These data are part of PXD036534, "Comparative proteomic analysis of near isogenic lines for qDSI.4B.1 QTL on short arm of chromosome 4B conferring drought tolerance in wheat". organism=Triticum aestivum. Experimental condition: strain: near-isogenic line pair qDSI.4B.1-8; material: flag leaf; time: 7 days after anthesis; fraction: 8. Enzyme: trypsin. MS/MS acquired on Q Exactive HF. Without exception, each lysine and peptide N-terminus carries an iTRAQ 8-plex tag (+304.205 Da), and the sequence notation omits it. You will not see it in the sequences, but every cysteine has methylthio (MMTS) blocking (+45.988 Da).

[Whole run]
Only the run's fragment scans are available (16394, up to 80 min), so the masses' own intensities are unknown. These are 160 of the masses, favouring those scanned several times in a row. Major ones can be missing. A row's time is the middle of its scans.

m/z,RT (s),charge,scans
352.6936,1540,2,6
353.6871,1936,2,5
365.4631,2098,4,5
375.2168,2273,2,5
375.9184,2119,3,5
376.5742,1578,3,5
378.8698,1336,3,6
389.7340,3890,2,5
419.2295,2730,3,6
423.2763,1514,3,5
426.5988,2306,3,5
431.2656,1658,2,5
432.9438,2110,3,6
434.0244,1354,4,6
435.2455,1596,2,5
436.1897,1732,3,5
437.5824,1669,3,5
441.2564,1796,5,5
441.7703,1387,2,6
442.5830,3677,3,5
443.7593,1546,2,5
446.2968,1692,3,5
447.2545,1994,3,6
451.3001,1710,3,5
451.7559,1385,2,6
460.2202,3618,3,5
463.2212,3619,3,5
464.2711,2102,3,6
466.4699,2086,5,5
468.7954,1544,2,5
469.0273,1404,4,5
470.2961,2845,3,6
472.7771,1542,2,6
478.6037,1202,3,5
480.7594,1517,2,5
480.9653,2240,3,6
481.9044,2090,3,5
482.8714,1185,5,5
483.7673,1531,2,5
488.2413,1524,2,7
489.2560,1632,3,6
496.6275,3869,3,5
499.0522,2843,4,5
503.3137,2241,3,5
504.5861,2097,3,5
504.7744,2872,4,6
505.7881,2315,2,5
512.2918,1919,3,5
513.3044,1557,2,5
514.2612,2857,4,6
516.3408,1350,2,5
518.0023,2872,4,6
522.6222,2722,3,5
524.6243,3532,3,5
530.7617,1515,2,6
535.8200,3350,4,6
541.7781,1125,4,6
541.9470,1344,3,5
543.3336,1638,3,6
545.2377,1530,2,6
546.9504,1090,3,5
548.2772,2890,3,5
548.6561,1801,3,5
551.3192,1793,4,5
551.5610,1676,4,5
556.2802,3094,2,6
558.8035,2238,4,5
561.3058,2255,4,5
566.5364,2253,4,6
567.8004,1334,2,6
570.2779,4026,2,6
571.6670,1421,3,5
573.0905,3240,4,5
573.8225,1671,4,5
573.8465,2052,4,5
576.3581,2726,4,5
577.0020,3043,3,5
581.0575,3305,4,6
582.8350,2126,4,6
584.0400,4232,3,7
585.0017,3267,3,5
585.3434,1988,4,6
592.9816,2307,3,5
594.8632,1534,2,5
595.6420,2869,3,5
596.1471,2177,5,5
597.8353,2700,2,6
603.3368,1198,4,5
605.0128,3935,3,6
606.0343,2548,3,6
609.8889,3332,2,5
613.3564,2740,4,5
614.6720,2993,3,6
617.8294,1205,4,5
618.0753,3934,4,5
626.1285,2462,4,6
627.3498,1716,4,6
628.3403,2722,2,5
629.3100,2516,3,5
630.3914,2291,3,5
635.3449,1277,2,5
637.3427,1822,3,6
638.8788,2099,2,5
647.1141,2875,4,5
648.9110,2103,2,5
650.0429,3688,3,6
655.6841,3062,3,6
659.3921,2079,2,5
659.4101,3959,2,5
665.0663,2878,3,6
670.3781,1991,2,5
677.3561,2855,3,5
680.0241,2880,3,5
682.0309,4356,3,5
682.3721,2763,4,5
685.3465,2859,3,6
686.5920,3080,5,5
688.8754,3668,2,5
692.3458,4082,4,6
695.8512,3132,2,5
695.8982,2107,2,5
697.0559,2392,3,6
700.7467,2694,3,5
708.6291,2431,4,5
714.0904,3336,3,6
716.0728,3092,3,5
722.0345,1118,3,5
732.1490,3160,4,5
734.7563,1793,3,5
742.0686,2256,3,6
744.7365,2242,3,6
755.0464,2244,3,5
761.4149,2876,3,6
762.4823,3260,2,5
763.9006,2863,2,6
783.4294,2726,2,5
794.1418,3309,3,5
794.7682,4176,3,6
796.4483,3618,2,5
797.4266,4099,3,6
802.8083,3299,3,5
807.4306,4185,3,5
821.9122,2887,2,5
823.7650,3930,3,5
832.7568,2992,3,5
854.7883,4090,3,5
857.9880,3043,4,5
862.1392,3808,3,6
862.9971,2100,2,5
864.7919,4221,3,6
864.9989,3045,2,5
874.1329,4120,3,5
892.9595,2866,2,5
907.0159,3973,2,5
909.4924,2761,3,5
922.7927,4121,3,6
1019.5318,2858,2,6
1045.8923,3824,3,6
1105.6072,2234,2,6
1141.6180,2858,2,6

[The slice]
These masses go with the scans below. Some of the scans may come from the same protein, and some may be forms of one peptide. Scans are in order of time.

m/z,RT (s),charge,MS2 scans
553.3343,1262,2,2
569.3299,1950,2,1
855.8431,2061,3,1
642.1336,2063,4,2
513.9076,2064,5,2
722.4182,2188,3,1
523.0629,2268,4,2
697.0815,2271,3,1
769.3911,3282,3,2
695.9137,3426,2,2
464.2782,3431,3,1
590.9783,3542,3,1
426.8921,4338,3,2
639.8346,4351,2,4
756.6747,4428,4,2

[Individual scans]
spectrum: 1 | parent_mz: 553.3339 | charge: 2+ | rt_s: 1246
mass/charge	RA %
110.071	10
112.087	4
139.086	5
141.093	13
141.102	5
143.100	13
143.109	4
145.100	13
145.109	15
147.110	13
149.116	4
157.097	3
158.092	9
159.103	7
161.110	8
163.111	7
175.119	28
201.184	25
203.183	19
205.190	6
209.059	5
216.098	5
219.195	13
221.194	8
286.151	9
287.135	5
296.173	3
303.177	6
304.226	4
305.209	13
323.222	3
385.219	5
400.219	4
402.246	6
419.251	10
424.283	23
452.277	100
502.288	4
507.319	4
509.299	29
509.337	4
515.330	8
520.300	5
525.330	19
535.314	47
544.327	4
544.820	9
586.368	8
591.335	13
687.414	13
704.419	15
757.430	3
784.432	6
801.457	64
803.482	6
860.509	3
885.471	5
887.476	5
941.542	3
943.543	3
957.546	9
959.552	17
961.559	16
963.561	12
Marked peaks:
y(1) +R: 175.119
y(3) +GA: 303.177
y(4) +V: 402.246
y(5) +L: 515.330
y(6) +A: 586.368
y(7) +T: 687.414
b(1) +N: 419.251
b(2) +T: 520.300
b(3) +A: 591.335
b(4) +L: 704.419
b(5) +V: 803.482
b(6) +G: 860.509
y(1)-17: 158.092
y(3)-17: 286.151
y(4)-17: 385.219
b(2)-18: 502.288
parent-18^2+: 544.327
parent-17^2+: 544.820
imm. R-17: 112.087
cleaved tag: 305.209
Top hit: NTALVGAR
Probability correct: 99%
Alternatives: none in contention

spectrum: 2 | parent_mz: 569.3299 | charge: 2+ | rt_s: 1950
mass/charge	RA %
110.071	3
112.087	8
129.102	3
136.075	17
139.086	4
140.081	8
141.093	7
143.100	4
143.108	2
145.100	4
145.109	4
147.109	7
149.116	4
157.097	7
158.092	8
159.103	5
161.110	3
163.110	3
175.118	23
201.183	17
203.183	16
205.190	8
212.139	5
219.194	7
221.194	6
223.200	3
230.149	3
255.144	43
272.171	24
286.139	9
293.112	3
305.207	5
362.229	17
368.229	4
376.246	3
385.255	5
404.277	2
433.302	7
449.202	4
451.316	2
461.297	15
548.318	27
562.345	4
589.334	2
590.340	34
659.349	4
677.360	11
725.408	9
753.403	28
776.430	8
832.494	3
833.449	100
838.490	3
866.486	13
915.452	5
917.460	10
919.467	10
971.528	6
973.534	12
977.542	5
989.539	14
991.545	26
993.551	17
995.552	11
Marked peaks:
y(1) +R: 175.118
y(2) +P: 272.171
y(3) +L: 385.255
y(4) +Y: 548.318
y(5) +E: 677.360
y(6) +V: 776.430
b(1) +G: 362.229
b(2) +V: 461.297
b(3) +E: 590.340
b(4) +Y: 753.403
b(5) +L: 866.486
y(1)-17: 158.092
y(2)-17: 255.144
y(3)-17: 368.229
y(5)-18: 659.349
a(2): 433.302
a(3): 562.345
a(4): 725.408
a(5): 838.490
EY internal: 293.112
imm. R-17: 112.087
imm. Y: 136.075
Top hit: GVEYLPR
Probability correct: 99%
Alternatives: none in contention

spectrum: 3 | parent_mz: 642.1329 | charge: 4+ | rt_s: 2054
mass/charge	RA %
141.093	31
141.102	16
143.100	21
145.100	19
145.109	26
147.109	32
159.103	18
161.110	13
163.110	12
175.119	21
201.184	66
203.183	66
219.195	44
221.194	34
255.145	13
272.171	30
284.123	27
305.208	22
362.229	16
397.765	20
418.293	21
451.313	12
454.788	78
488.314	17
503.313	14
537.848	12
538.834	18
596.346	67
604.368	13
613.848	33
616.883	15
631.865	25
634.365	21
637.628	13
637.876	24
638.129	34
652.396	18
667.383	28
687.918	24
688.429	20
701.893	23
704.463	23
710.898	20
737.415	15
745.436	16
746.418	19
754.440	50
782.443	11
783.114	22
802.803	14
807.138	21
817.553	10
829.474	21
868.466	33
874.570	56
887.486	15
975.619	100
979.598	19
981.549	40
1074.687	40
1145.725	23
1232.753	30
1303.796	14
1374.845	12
Marked peaks:
y(1) +R: 175.119
y(2) +P: 272.171
y(3) +K: 704.463
y(4) +I: 817.553
y(5) +G: 874.570
y(6) +T: 975.619
y(6)^2+: 488.314
y(7) +V: 1074.687
y(7)^2+: 537.848
y(8) +A: 1145.725
y(9) +S: 1232.753
y(9)^2+: 616.883
y(10) +A: 1303.796
y(10)^2+: 652.396
y(11) +A: 1374.845
y(11)^2+: 687.918
y(12)^2+ +D: 745.436
y(14)^2+ +PA: 829.474
b(1) +G: 362.229
b(2)^2+ +K: 397.765
b(3)^2+ +N: 454.788
b(4)^2+ +P: 503.313
b(5)^2+ +A: 538.834
b(6)^2+ +D: 596.346
b(7)^2+ +A: 631.865
b(8)^2+ +A: 667.383
b(9)^2+ +S: 710.898
b(10)^2+ +A: 746.418
y(2)-17: 255.145
b(9)-18^2+: 701.893
b(10)-18^2+: 737.415
parent-18^4+: 637.628
parent-17^4+: 637.876
PAD internal: 284.123
cleaved tag: 305.208
parent-17^4+ isotope: 638.129
Top hit: GKNPADAASAVTGIKPR
Probability correct: 99%
Alternatives: none in contention

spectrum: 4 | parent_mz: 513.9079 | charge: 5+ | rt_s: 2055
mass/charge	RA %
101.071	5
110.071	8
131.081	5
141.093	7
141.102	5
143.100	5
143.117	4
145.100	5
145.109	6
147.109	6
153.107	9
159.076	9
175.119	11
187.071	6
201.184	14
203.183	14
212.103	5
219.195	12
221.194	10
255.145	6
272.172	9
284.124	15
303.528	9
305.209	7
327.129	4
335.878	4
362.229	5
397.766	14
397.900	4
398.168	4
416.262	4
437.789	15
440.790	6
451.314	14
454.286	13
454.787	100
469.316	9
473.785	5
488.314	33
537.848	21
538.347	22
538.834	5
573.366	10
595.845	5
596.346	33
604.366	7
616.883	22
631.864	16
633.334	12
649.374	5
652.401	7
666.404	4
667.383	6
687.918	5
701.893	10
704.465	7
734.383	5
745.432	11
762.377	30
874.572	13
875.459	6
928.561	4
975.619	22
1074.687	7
The same neutral mass as scan 3, at another charge and at about the same time. Recurring here: scan 3's y(6), y(6)^2+, y(7), y(7)^2+, y(9)^2+, y(10)^2+, y(11)^2+ and y(12)^2+.
Marked peaks:
y(1) +R: 175.119
y(2) +P: 272.172
y(3) +K: 704.465
y(5) +GI: 874.572
y(5)^2+: 437.789
y(6) +T: 975.619
y(6)^2+: 488.314
y(7) +V: 1074.687
y(7)^2+: 537.848
y(8)^2+ +A: 573.366
y(9)^2+ +S: 616.883
y(10)^2+ +A: 652.401
y(11)^2+ +A: 687.918
y(12)^2+ +D: 745.432
b(1) +G: 362.229
b(2)^2+ +K: 397.766
b(3)^2+ +N: 454.787
b(5)^2+ +PA: 538.834
b(6)^2+ +D: 596.346
b(7)^2+ +A: 631.864
b(8)^2+ +A: 667.383
y(2)-17: 255.145
b(9)-18^2+: 701.893
AS-28 internal: 131.081
AS internal: 159.076
AD internal: 187.071
NP internal: 212.103
PAD internal: 284.124
NPAD internal: 398.168
cleaved tag: 305.209
y(7)^2+ isotope: 538.347
Top hit: GKNPADAASAVTGIKPR
Probability correct: 99%
Alternatives: none in contention

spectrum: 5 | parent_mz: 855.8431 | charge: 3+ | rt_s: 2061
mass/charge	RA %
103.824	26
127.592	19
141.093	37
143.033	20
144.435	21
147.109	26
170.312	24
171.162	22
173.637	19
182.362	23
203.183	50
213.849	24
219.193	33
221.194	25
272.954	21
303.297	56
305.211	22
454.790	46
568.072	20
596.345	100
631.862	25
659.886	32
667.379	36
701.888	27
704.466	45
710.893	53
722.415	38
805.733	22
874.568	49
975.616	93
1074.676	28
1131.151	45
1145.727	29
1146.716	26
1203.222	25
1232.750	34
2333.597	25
Same neutral mass as scan 4, at another charge and at about the same time. Recurring here: scan 4's b(3)^2+, b(6)^2+, b(7)^2+, b(8)^2+, y(3), y(5), y(6) and y(7).
Marked peaks:
y(3) +KPR: 704.466
y(5) +GI: 874.568
y(6) +T: 975.616
y(7) +V: 1074.676
y(8) +A: 1145.727
y(9) +S: 1232.750
b(3)^2+ +GKN: 454.790
b(6)^2+ +PAD: 596.345
b(7)^2+ +A: 631.862
b(8)^2+ +A: 667.379
b(9)^2+ +S: 710.893
b(9)-18^2+: 701.888
cleaved tag: 305.211
Top hit: GKNPADAASAVTGIKPR
Probability correct: 99%
Alternatives: none in contention

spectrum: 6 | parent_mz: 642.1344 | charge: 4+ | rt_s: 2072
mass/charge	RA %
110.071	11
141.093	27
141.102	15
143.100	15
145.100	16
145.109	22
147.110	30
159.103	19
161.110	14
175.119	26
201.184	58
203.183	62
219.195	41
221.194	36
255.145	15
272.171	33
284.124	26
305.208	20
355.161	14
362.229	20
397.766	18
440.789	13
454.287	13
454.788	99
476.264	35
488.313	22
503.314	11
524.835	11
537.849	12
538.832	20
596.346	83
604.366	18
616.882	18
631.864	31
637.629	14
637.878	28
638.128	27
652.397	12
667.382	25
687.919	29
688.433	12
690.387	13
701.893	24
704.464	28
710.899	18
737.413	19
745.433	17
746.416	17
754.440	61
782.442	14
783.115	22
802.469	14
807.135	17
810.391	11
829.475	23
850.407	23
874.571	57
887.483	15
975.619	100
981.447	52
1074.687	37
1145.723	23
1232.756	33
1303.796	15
The same neutral mass as scan 5, in a different charge state and at about the same time. Shared peaks include that scan's b(8)^2+, b(9)^2+, y(3), y(5), y(6), y(7), y(8) and y(9).
Marked peaks:
y(1) +R: 175.119
y(2) +P: 272.171
y(3) +K: 704.464
y(5) +GI: 874.571
y(6) +T: 975.619
y(6)^2+: 488.313
y(7) +V: 1074.687
y(7)^2+: 537.849
y(8) +A: 1145.723
y(9) +S: 1232.756
y(9)^2+: 616.882
y(10) +A: 1303.796
y(10)^2+: 652.397
y(11)^2+ +A: 687.919
y(12)^2+ +D: 745.433
y(14)^2+ +PA: 829.475
b(1) +G: 362.229
b(2)^2+ +K: 397.766
b(3)^2+ +N: 454.788
b(4)^2+ +P: 503.314
b(5)^2+ +A: 538.832
b(6)^2+ +D: 596.346
b(7)^2+ +A: 631.864
b(8)^2+ +A: 667.382
b(9)^2+ +S: 710.899
b(10)^2+ +A: 746.416
y(2)-17: 255.145
b(9)-18^2+: 701.893
b(10)-18^2+: 737.413
parent-18^4+: 637.629
parent-17^4+: 637.878
PAD internal: 284.124
PADA internal: 355.161
cleaved tag: 305.208
parent-17^4+ isotope: 638.128
Top hit: GKNPADAASAVTGIKPR
Probability correct: 99%
Alternatives: none in contention

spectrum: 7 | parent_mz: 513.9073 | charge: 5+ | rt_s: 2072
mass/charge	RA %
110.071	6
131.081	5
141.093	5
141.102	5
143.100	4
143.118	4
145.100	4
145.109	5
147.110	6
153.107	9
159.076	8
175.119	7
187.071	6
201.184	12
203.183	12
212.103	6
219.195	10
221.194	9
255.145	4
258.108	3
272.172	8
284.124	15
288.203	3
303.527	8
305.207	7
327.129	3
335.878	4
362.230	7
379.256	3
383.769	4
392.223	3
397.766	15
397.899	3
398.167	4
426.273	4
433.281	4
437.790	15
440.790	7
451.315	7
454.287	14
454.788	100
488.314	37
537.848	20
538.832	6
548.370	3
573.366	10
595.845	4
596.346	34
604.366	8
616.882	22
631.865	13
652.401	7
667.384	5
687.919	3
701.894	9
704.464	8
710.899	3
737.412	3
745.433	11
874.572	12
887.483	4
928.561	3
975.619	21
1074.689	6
The same neutral mass as scan 3, in a different charge state and at about the same time. Shared peaks include that scan's y(6), y(6)^2+, y(7), y(7)^2+, y(9)^2+, y(10)^2+, y(11)^2+ and y(12)^2+.
Marked peaks:
y(1) +R: 175.119
y(2) +P: 272.172
y(3) +K: 704.464
y(5) +GI: 874.572
y(5)^2+: 437.790
y(6) +T: 975.619
y(6)^2+: 488.314
y(7) +V: 1074.689
y(7)^2+: 537.848
y(8)^2+ +A: 573.366
y(9)^2+ +S: 616.882
y(10)^2+ +A: 652.401
y(11)^2+ +A: 687.919
y(12)^2+ +D: 745.433
b(1) +G: 362.230
b(2)^2+ +K: 397.766
b(3)^2+ +N: 454.788
b(5)^2+ +PA: 538.832
b(6)^2+ +D: 596.346
b(7)^2+ +A: 631.865
b(8)^2+ +A: 667.384
b(9)^2+ +S: 710.899
y(2)-17: 255.145
b(9)-18^2+: 701.894
b(10)-18^2+: 737.412
AS-28 internal: 131.081
AS internal: 159.076
AD internal: 187.071
NP internal: 212.103
ADA internal: 258.108
PAD internal: 284.124
NPAD internal: 398.167
Top hit: GKNPADAASAVTGIKPR
Probability correct: 99%
Alternatives: none in contention

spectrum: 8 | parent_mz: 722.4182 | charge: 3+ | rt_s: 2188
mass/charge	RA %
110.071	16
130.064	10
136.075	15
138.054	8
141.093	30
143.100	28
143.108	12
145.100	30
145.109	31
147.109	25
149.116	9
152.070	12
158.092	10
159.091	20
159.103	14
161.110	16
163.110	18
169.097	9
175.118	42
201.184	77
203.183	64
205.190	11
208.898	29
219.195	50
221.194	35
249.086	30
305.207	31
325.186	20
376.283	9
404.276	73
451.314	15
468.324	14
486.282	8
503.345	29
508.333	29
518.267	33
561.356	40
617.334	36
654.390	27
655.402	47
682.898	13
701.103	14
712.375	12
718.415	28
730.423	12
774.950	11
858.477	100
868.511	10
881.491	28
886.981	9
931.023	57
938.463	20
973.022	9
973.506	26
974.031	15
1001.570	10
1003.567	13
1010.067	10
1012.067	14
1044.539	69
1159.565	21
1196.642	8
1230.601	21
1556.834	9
Marked peaks:
y(1) +R: 175.118
y(6): 518.267
y(7) +V: 617.334
y(8) +I: 730.423
y(10) +GA: 858.477
y(11) +D: 973.506
y(12) +A: 1044.539
y(13) +D: 1159.565
y(14) +A: 1230.601
y(16)^2+ +VK: 881.491
b(1) +V: 404.276
b(2) +V: 503.345
b(3)^2+ +K: 468.324
b(5)^2+ +AD: 561.356
b(7)^2+ +AD: 654.390
b(8)^2+ +G: 682.898
b(9)^2+ +A: 718.415
b(10)^2+ +I: 774.950
y(1)-17: 158.092
a(1): 376.283
Top hit: VVKADADGAIVGASGAR
Probability correct: 99%
Alternatives: none in contention

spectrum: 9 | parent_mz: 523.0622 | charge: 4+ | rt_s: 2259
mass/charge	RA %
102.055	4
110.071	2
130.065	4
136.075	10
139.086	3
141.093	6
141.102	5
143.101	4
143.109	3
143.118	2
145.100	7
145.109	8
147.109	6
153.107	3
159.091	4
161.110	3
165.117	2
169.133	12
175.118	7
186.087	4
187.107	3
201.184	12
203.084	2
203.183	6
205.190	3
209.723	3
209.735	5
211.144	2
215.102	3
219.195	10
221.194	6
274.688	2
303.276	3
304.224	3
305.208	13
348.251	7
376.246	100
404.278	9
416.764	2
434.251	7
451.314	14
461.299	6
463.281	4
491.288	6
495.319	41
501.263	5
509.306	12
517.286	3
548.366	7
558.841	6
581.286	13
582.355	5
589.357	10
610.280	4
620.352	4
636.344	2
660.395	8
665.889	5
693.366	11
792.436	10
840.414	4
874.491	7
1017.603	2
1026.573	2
Marked peaks:
y(1) +K: 451.314
y(2) +P: 548.366
y(2)^2+: 274.688
y(5)^2+ +AGR: 416.764
y(7) +GQ: 1017.603
y(7)^2+: 509.306
y(8)^2+ +V: 558.841
y(10)^2+ +DV: 665.889
b(1) +V: 404.278
b(2) +G: 461.299
b(3) +Q: 589.357
b(4) +A: 660.395
b(6) +VD: 874.491
cleaved tag: 305.208
Top hit: VGQAVDVVGQAGRPK
Probability correct: 99%
Alternatives: none in contention

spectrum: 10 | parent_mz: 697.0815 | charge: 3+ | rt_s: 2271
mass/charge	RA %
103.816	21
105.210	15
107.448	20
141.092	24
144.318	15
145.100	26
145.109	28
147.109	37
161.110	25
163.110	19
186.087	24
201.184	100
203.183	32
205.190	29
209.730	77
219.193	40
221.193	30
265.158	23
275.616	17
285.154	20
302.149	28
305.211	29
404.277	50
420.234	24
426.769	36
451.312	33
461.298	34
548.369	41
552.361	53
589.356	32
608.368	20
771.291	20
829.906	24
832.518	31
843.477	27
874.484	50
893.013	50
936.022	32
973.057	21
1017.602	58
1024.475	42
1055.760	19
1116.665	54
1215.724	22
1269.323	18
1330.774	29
The same neutral mass as scan 9, in a different charge state and at about the same time. Recurring here: that scan's b(1), b(2), b(3), b(6), y(1), y(2) and y(7).
Marked peaks:
y(1) +K: 451.312
y(2) +P: 548.369
y(5) +AGR: 832.518
y(7) +GQ: 1017.602
y(8) +V: 1116.665
y(9) +V: 1215.724
y(9)^2+: 608.368
y(10) +D: 1330.774
y(14)^2+: 843.477
b(1) +V: 404.277
b(2) +G: 461.298
b(3) +Q: 589.356
b(6) +AVD: 874.484
VGQ internal: 285.154
cleaved tag: 305.211
Top hit: VGQAVDVVGQAGRPK
Probability correct: 99%
Alternatives: none in contention

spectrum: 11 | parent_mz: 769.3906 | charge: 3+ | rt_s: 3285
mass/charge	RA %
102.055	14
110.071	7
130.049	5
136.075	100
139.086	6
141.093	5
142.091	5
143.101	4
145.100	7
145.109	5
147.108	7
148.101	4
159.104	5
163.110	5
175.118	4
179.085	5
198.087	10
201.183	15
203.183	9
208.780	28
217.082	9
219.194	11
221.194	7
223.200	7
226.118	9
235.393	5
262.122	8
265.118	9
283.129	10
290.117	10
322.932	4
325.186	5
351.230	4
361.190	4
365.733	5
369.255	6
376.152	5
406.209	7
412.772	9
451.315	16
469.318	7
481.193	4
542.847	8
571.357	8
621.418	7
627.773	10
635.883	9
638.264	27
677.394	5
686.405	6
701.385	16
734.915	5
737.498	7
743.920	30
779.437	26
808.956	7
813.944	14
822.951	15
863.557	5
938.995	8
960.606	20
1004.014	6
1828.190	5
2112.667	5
Marked peaks:
y(2) +YT: 283.129
b(1) +K: 737.498
b(1)^2+: 369.255
b(2)^2+ +S: 412.772
b(3)^2+ +L: 469.318
b(4)^2+ +F: 542.847
b(5)^2+ +G: 571.357
b(6)^2+ +E: 635.883
b(7)^2+ +T: 686.405
b(8)^2+ +D: 743.920
b(9)^2+ +A: 779.437
b(10)^2+ +S: 822.951
y(1)-18: 102.055
y(2)-18: 265.118
y(4)-18: 481.193
b(7)-18^2+: 677.394
b(8)-18^2+: 734.915
b(10)-18^2+: 813.944
b(12)-18^2+: 938.995
b(13)-17^2+: 1004.014
TD internal: 217.082
imm. Y: 136.075
Top hit: KSLFGETDASYSEYT
Probability correct: 99%
Alternatives: none in contention

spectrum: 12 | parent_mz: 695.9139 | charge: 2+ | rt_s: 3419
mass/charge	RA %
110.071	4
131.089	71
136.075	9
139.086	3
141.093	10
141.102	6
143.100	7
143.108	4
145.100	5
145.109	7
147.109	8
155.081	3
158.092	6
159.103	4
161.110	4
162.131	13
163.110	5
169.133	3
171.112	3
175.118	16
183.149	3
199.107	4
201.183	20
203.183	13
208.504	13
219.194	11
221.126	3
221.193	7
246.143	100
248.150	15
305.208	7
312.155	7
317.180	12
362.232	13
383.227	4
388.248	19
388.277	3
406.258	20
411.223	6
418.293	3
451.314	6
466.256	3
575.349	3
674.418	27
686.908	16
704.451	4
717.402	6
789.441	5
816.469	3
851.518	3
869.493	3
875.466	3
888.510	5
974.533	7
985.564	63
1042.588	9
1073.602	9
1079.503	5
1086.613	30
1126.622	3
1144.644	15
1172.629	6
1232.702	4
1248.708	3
Marked peaks:
y(1) +R: 175.118
y(5): 575.349
y(6) +V: 674.418
y(7) +D: 789.441
y(8) +V: 888.510
y(9) +P: 985.564
b(1) +T: 406.258
b(4) +PVD: 717.402
b(5) +V: 816.469
y(1)-17: 158.092
parent-18^2+: 686.908
PVD internal: 312.155
PVDV internal: 411.223
Top hit: TPVDVISSLR
Probability correct: 99%
Alternatives: none in contention

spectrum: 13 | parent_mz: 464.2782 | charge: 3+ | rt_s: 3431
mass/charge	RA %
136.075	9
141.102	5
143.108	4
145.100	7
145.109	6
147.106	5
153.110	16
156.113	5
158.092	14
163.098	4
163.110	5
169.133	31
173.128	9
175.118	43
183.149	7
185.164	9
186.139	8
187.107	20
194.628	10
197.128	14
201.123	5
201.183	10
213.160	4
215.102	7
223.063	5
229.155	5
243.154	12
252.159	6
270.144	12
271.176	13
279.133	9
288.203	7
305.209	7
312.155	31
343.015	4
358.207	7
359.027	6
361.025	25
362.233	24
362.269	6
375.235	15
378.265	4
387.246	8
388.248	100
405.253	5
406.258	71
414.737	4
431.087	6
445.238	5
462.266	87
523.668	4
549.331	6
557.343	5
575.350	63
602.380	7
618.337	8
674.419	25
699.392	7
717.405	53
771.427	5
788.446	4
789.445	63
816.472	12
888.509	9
Same neutral mass as scan 12, at another charge and at about the same time. The peaks in common include scan 12's b(1), b(4), b(5), y(1), y(5), y(6), y(7) and y(8).
Marked peaks:
y(1) +R: 175.118
y(2) +L: 288.203
y(3) +S: 375.235
y(4) +S: 462.266
y(5) +I: 575.350
y(6) +V: 674.419
y(7) +D: 789.445
y(8) +V: 888.509
b(1) +T: 406.258
b(3) +PV: 602.380
b(4) +D: 717.405
b(5) +V: 816.472
y(1)-17: 158.092
y(2)-17: 271.176
y(3)-17: 358.207
y(4)-17: 445.238
y(5)-18: 557.343
y(7)-18: 771.427
b(4)-18: 699.392
a(1): 378.265
PV-28 internal: 169.133
IS-28 internal: 173.128
VI-28 internal: 185.164
VD-28 internal: 187.107
PV internal: 197.128
IS internal: 201.123
VI internal: 213.160
VD internal: 215.102
PVD internal: 312.155
Top hit: TPVDVISSLR
Probability correct: 99%
Alternatives: none in contention

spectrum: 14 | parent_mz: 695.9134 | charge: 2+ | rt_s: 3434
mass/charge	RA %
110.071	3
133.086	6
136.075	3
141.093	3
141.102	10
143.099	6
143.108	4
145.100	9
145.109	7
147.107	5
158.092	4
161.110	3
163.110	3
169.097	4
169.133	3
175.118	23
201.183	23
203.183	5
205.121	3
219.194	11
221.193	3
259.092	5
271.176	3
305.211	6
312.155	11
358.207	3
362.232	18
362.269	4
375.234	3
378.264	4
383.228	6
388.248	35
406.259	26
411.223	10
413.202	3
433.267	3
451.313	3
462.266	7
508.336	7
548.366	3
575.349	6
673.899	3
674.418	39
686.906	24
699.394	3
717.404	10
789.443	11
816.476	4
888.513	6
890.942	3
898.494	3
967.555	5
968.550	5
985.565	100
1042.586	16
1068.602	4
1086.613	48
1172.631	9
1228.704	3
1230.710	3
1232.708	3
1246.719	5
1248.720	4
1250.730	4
Same neutral mass as scan 13, in a different charge state and at about the same time. The peaks in common include that scan's b(5), y(1), y(3), y(4), y(5), y(6), y(7) and y(8).
Marked peaks:
y(1) +R: 175.118
y(3) +SL: 375.234
y(4) +S: 462.266
y(5) +I: 575.349
y(6) +V: 674.418
y(7) +D: 789.443
y(8) +V: 888.513
y(9) +P: 985.565
b(1) +T: 406.259
b(4) +PVD: 717.404
b(5) +V: 816.476
y(1)-17: 158.092
y(2)-17: 271.176
y(3)-17: 358.207
y(9)-18: 967.555
b(4)-18: 699.394
a(1): 378.264
parent-18^2+: 686.906
PVD internal: 312.155
PVDV internal: 411.223
cleaved tag: 305.211
y(9)-18 isotope: 968.550
Top hit: TPVDVISSLR
Probability correct: 99%
Alternatives: none in contention

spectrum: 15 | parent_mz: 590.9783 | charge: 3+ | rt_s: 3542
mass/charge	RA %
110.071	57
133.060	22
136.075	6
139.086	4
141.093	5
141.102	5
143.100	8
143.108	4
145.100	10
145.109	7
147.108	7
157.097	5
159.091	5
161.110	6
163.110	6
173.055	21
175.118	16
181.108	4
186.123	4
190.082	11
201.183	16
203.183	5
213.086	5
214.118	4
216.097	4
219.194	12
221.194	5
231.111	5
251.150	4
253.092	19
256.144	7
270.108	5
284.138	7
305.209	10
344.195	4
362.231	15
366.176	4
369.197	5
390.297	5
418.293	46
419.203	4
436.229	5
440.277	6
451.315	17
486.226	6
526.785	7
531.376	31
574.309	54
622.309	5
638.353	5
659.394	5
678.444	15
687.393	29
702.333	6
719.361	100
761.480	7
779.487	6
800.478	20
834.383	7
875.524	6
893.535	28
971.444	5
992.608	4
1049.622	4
Marked peaks:
y(1) +R: 175.118
y(3) +FN: 436.229
y(4) +W: 622.309
y(5) +P: 719.361
y(6) +D: 834.383
y(7) +H: 971.444
y(7)^2+: 486.226
b(1) +G: 362.231
b(3) +PD: 574.309
b(4) +I: 687.393
b(5) +L: 800.478
b(7)^2+ +HD: 526.785
y(3)-17: 419.203
y(5)-17: 702.333
PD internal: 213.086
LH internal: 251.150
HD internal: 253.092
PW-28 internal: 256.144
PW internal: 284.138
LHD internal: 366.176
imm. H: 110.071
imm. W: 159.091
cleaved tag: 305.209
Top hit: GPDILHDPWFNR
Probability correct: 99%
Alternatives: none in contention

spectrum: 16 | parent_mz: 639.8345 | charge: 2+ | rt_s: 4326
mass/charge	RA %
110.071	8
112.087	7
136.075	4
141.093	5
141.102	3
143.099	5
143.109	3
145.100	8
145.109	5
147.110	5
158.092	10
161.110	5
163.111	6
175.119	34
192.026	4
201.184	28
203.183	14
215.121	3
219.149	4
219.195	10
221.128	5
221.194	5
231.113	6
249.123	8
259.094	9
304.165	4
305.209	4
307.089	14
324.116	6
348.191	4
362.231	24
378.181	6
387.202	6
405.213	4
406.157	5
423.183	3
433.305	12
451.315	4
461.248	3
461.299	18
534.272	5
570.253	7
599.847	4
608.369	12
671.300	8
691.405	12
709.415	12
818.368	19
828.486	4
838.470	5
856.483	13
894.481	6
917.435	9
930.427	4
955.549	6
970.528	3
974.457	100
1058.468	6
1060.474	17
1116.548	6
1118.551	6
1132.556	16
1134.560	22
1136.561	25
Marked peaks:
y(1) +R: 175.119
y(2) +C: 324.116
y(3) +V: 423.183
y(4) +F: 570.253
y(5) +T: 671.300
y(6) +F: 818.368
y(7) +V: 917.435
b(1) +G: 362.231
b(2) +V: 461.299
b(3) +F: 608.369
b(4) +T: 709.415
b(5) +F: 856.483
b(6) +V: 955.549
y(1)-17: 158.092
y(2)-17: 307.089
y(3)-17: 406.157
b(4)-18: 691.405
b(5)-18: 838.470
a(2): 433.305
a(5): 828.486
VFT internal: 348.191
imm. R-17: 112.087
Top hit: GVFTFVCR
Probability correct: 99%
Alternatives: none in contention

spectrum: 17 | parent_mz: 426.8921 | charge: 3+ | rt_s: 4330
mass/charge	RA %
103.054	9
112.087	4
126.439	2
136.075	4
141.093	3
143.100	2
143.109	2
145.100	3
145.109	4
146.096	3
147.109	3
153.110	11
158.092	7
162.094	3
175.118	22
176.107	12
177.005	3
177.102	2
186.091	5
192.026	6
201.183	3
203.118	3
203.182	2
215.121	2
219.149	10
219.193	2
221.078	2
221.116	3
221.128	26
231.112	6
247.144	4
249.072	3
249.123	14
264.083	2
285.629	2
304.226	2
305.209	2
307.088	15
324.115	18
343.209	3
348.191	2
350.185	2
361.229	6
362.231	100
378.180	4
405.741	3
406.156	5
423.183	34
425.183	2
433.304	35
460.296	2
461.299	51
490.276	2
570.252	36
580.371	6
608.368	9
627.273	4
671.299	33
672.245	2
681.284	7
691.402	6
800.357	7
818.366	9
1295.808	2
Same neutral mass as scan 16, in a different charge state and at about the same time. Shared peaks include that scan's b(2), b(3), y(1), y(2), y(3), y(4), y(5) and y(6).
Marked peaks:
y(1) +R: 175.118
y(2) +C: 324.115
y(3) +V: 423.183
y(4) +F: 570.252
y(4)^2+: 285.629
y(5) +T: 671.299
y(6) +F: 818.366
b(1) +G: 362.231
b(2) +V: 461.299
b(3) +F: 608.368
y(1)-17: 158.092
y(2)-17: 307.088
y(3)-17: 406.156
y(6)-18: 800.357
b(4)-18: 691.402
a(2): 433.304
a(3): 580.371
VF-28 internal: 219.149
VC-28 internal: 221.078
FT-28 internal: 221.128
FT-18 internal: 231.112
VF internal: 247.144
VC internal: 249.072
FT internal: 249.123
VFT internal: 348.191
imm. R-17: 112.087
cleaved tag: 305.209
Top hit: GVFTFVCR
Probability correct: 99%
Alternatives: none in contention

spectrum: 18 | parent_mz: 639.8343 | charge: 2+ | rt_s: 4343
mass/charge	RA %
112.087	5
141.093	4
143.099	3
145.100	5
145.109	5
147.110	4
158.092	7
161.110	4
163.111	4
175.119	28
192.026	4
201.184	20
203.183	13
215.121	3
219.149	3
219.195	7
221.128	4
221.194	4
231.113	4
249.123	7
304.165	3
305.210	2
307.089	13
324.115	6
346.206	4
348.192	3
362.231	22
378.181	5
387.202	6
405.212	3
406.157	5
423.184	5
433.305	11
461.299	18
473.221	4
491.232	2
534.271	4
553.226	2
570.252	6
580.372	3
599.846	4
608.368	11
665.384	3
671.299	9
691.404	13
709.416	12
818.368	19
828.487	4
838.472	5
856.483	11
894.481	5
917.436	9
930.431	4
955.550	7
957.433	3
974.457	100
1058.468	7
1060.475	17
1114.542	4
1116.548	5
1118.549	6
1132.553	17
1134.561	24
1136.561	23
Same precursor as scan 16 and at about the same time. The peaks in common include scan 16's b(6), y(1), y(2), y(3), y(4), y(5), y(6) and y(7).
Marked peaks:
y(1) +R: 175.119
y(2) +C: 324.115
y(3) +V: 423.184
y(4) +F: 570.252
y(5) +T: 671.299
y(6) +F: 818.368
y(7) +V: 917.436
b(1) +G: 362.231
b(2) +V: 461.299
b(3) +F: 608.368
b(4) +T: 709.416
b(5) +F: 856.483
b(6) +V: 955.550
y(1)-17: 158.092
y(2)-17: 307.089
y(3)-17: 406.157
y(4)-17: 553.226
b(4)-18: 691.404
b(5)-18: 838.472
a(2): 433.305
a(3): 580.372
a(5): 828.487
VFT internal: 348.192
imm. R-17: 112.087
cleaved tag: 305.210
Top hit: GVFTFVCR
Probability correct: 99%
Alternatives: none in contention

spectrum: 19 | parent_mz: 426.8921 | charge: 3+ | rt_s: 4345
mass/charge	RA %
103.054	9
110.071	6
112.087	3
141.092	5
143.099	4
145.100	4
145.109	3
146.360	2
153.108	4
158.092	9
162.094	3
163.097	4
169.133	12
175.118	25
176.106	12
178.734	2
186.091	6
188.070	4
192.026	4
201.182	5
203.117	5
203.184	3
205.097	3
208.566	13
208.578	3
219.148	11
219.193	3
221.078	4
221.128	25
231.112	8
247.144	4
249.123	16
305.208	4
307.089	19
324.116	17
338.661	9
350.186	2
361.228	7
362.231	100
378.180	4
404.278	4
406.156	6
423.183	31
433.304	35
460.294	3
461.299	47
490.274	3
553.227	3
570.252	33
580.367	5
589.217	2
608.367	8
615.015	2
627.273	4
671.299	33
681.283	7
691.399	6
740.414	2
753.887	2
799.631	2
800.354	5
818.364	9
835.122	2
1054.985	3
Same precursor as scan 17 and at about the same time. Shared peaks include that scan's b(2), b(3), y(1), y(2), y(3), y(4), y(5) and y(6).
Marked peaks:
y(1) +R: 175.118
y(2) +C: 324.116
y(3) +V: 423.183
y(4) +F: 570.252
y(5) +T: 671.299
y(6) +F: 818.364
b(1) +G: 362.231
b(2) +V: 461.299
b(3) +F: 608.367
y(1)-17: 158.092
y(2)-17: 307.089
y(3)-17: 406.156
y(4)-17: 553.227
y(6)-18: 800.354
b(4)-18: 691.399
a(2): 433.304
a(3): 580.367
VF-28 internal: 219.148
FT-28 internal: 221.128
FT-18 internal: 231.112
VF internal: 247.144
FT internal: 249.123
imm. R-17: 112.087
Top hit: GVFTFVCR
Probability correct: 99%
Alternatives: none in contention

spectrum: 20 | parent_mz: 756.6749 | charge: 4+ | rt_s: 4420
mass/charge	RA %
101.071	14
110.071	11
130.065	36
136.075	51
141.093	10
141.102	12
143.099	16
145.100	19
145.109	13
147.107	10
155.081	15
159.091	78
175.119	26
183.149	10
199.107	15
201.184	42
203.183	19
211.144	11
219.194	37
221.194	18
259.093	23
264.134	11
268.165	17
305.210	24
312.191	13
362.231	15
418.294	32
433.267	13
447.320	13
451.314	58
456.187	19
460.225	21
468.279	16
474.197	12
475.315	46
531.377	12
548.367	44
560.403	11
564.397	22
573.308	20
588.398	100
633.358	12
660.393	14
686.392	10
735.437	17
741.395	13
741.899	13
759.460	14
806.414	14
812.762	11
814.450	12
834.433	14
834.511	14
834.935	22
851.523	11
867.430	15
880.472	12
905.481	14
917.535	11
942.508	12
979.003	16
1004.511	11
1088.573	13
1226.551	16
Marked peaks:
y(1) +K: 451.314
y(2) +L: 564.397
y(14)^2+: 979.003
y(19)^3+: 812.762
b(1) +G: 362.231
b(2) +L: 475.315
b(3) +L: 588.398
b(6)-18: 851.523
a(2): 447.320
a(3): 560.403
imm. Q: 101.071
cleaved tag: 305.210
Top hit: GLLPPSVVSSQQQIDRFMGDLK
Probability correct: 90%
Alternatives: none in contention

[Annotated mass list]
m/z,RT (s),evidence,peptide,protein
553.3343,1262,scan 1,NTALVGAR,"glucan endo-1,3-beta-D-glucosidase (A0A9R1GD31)"
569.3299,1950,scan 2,GVEYLPR,"glucan endo-1,3-beta-D-glucosidase (A0A9R1GD31)"
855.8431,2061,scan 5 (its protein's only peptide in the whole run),GKNPADAASAVTGIKPR,Twin-arginine translocation signal domain-containing protein (A0A9R1HYU4) (rests on one peptide)
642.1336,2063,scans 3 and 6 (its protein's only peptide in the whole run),GKNPADAASAVTGIKPR,Twin-arginine translocation signal domain-containing protein (A0A9R1HYU4) (rests on one peptide)
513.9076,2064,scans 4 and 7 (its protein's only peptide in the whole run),GKNPADAASAVTGIKPR,Twin-arginine translocation signal domain-containing protein (A0A9R1HYU4) (rests on one peptide)
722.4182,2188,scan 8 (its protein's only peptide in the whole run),VVKADADGAIVGASGAR,tripeptidyl-peptidase II (A0A3B6QIX7) (rests on one peptide)
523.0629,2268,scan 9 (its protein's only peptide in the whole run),VGQAVDVVGQAGRPK,26S proteasome non-ATPase regulatory subunit 2 homolog (A0A9R1IGZ1) (rests on one peptide)
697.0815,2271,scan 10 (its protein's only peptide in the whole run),VGQAVDVVGQAGRPK,26S proteasome non-ATPase regulatory subunit 2 homolog (A0A9R1IGZ1) (rests on one peptide)
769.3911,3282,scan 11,KSLFGETDASYSEYT,"Zeaxanthin epoxidase, chloroplastic (A0A7H4LIW9)"
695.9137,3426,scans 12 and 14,TPVDVISSLR,"Zeaxanthin epoxidase, chloroplastic (A0A7H4LIW9)"
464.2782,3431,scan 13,TPVDVISSLR,"Zeaxanthin epoxidase, chloroplastic (A0A7H4LIW9)"
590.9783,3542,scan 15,GPDILHDPWFNR,Malic enzyme (A0A3B6AWB6)
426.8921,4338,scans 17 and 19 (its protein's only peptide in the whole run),GVFTFVCR,60S acidic ribosomal protein P3 (A0A3B6SHJ3) (rests on one peptide)
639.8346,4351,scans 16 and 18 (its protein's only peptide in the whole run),GVFTFVCR,60S acidic ribosomal protein P3 (A0A3B6SHJ3) (rests on one peptide)
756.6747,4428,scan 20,GLLPPSVVSSQQQIDRFMGDLK,Malic enzyme (A0A3B6AWB6)

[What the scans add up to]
- Scans 1 and 2: 2 peptides of glucan endo-1,3-beta-D-glucosidase (CFC21_053743, A0A9R1GD31). These scans cover residues 353-367 of its 485 residues.
- Scans 11, 12, 13 and 14: 2 peptides of Zeaxanthin epoxidase, chloroplastic (CAMPLR22A2D_LOCUS3169, A0A7H4LIW9). These scans cover residues 262-276 and 423-432 of its 675 residues.
- Scans 15 and 20: 2 peptides of Malic enzyme (LOC123188587, A0A3B6AWB6). These scans cover residues 46-57 and 73-94 of its 623 residues.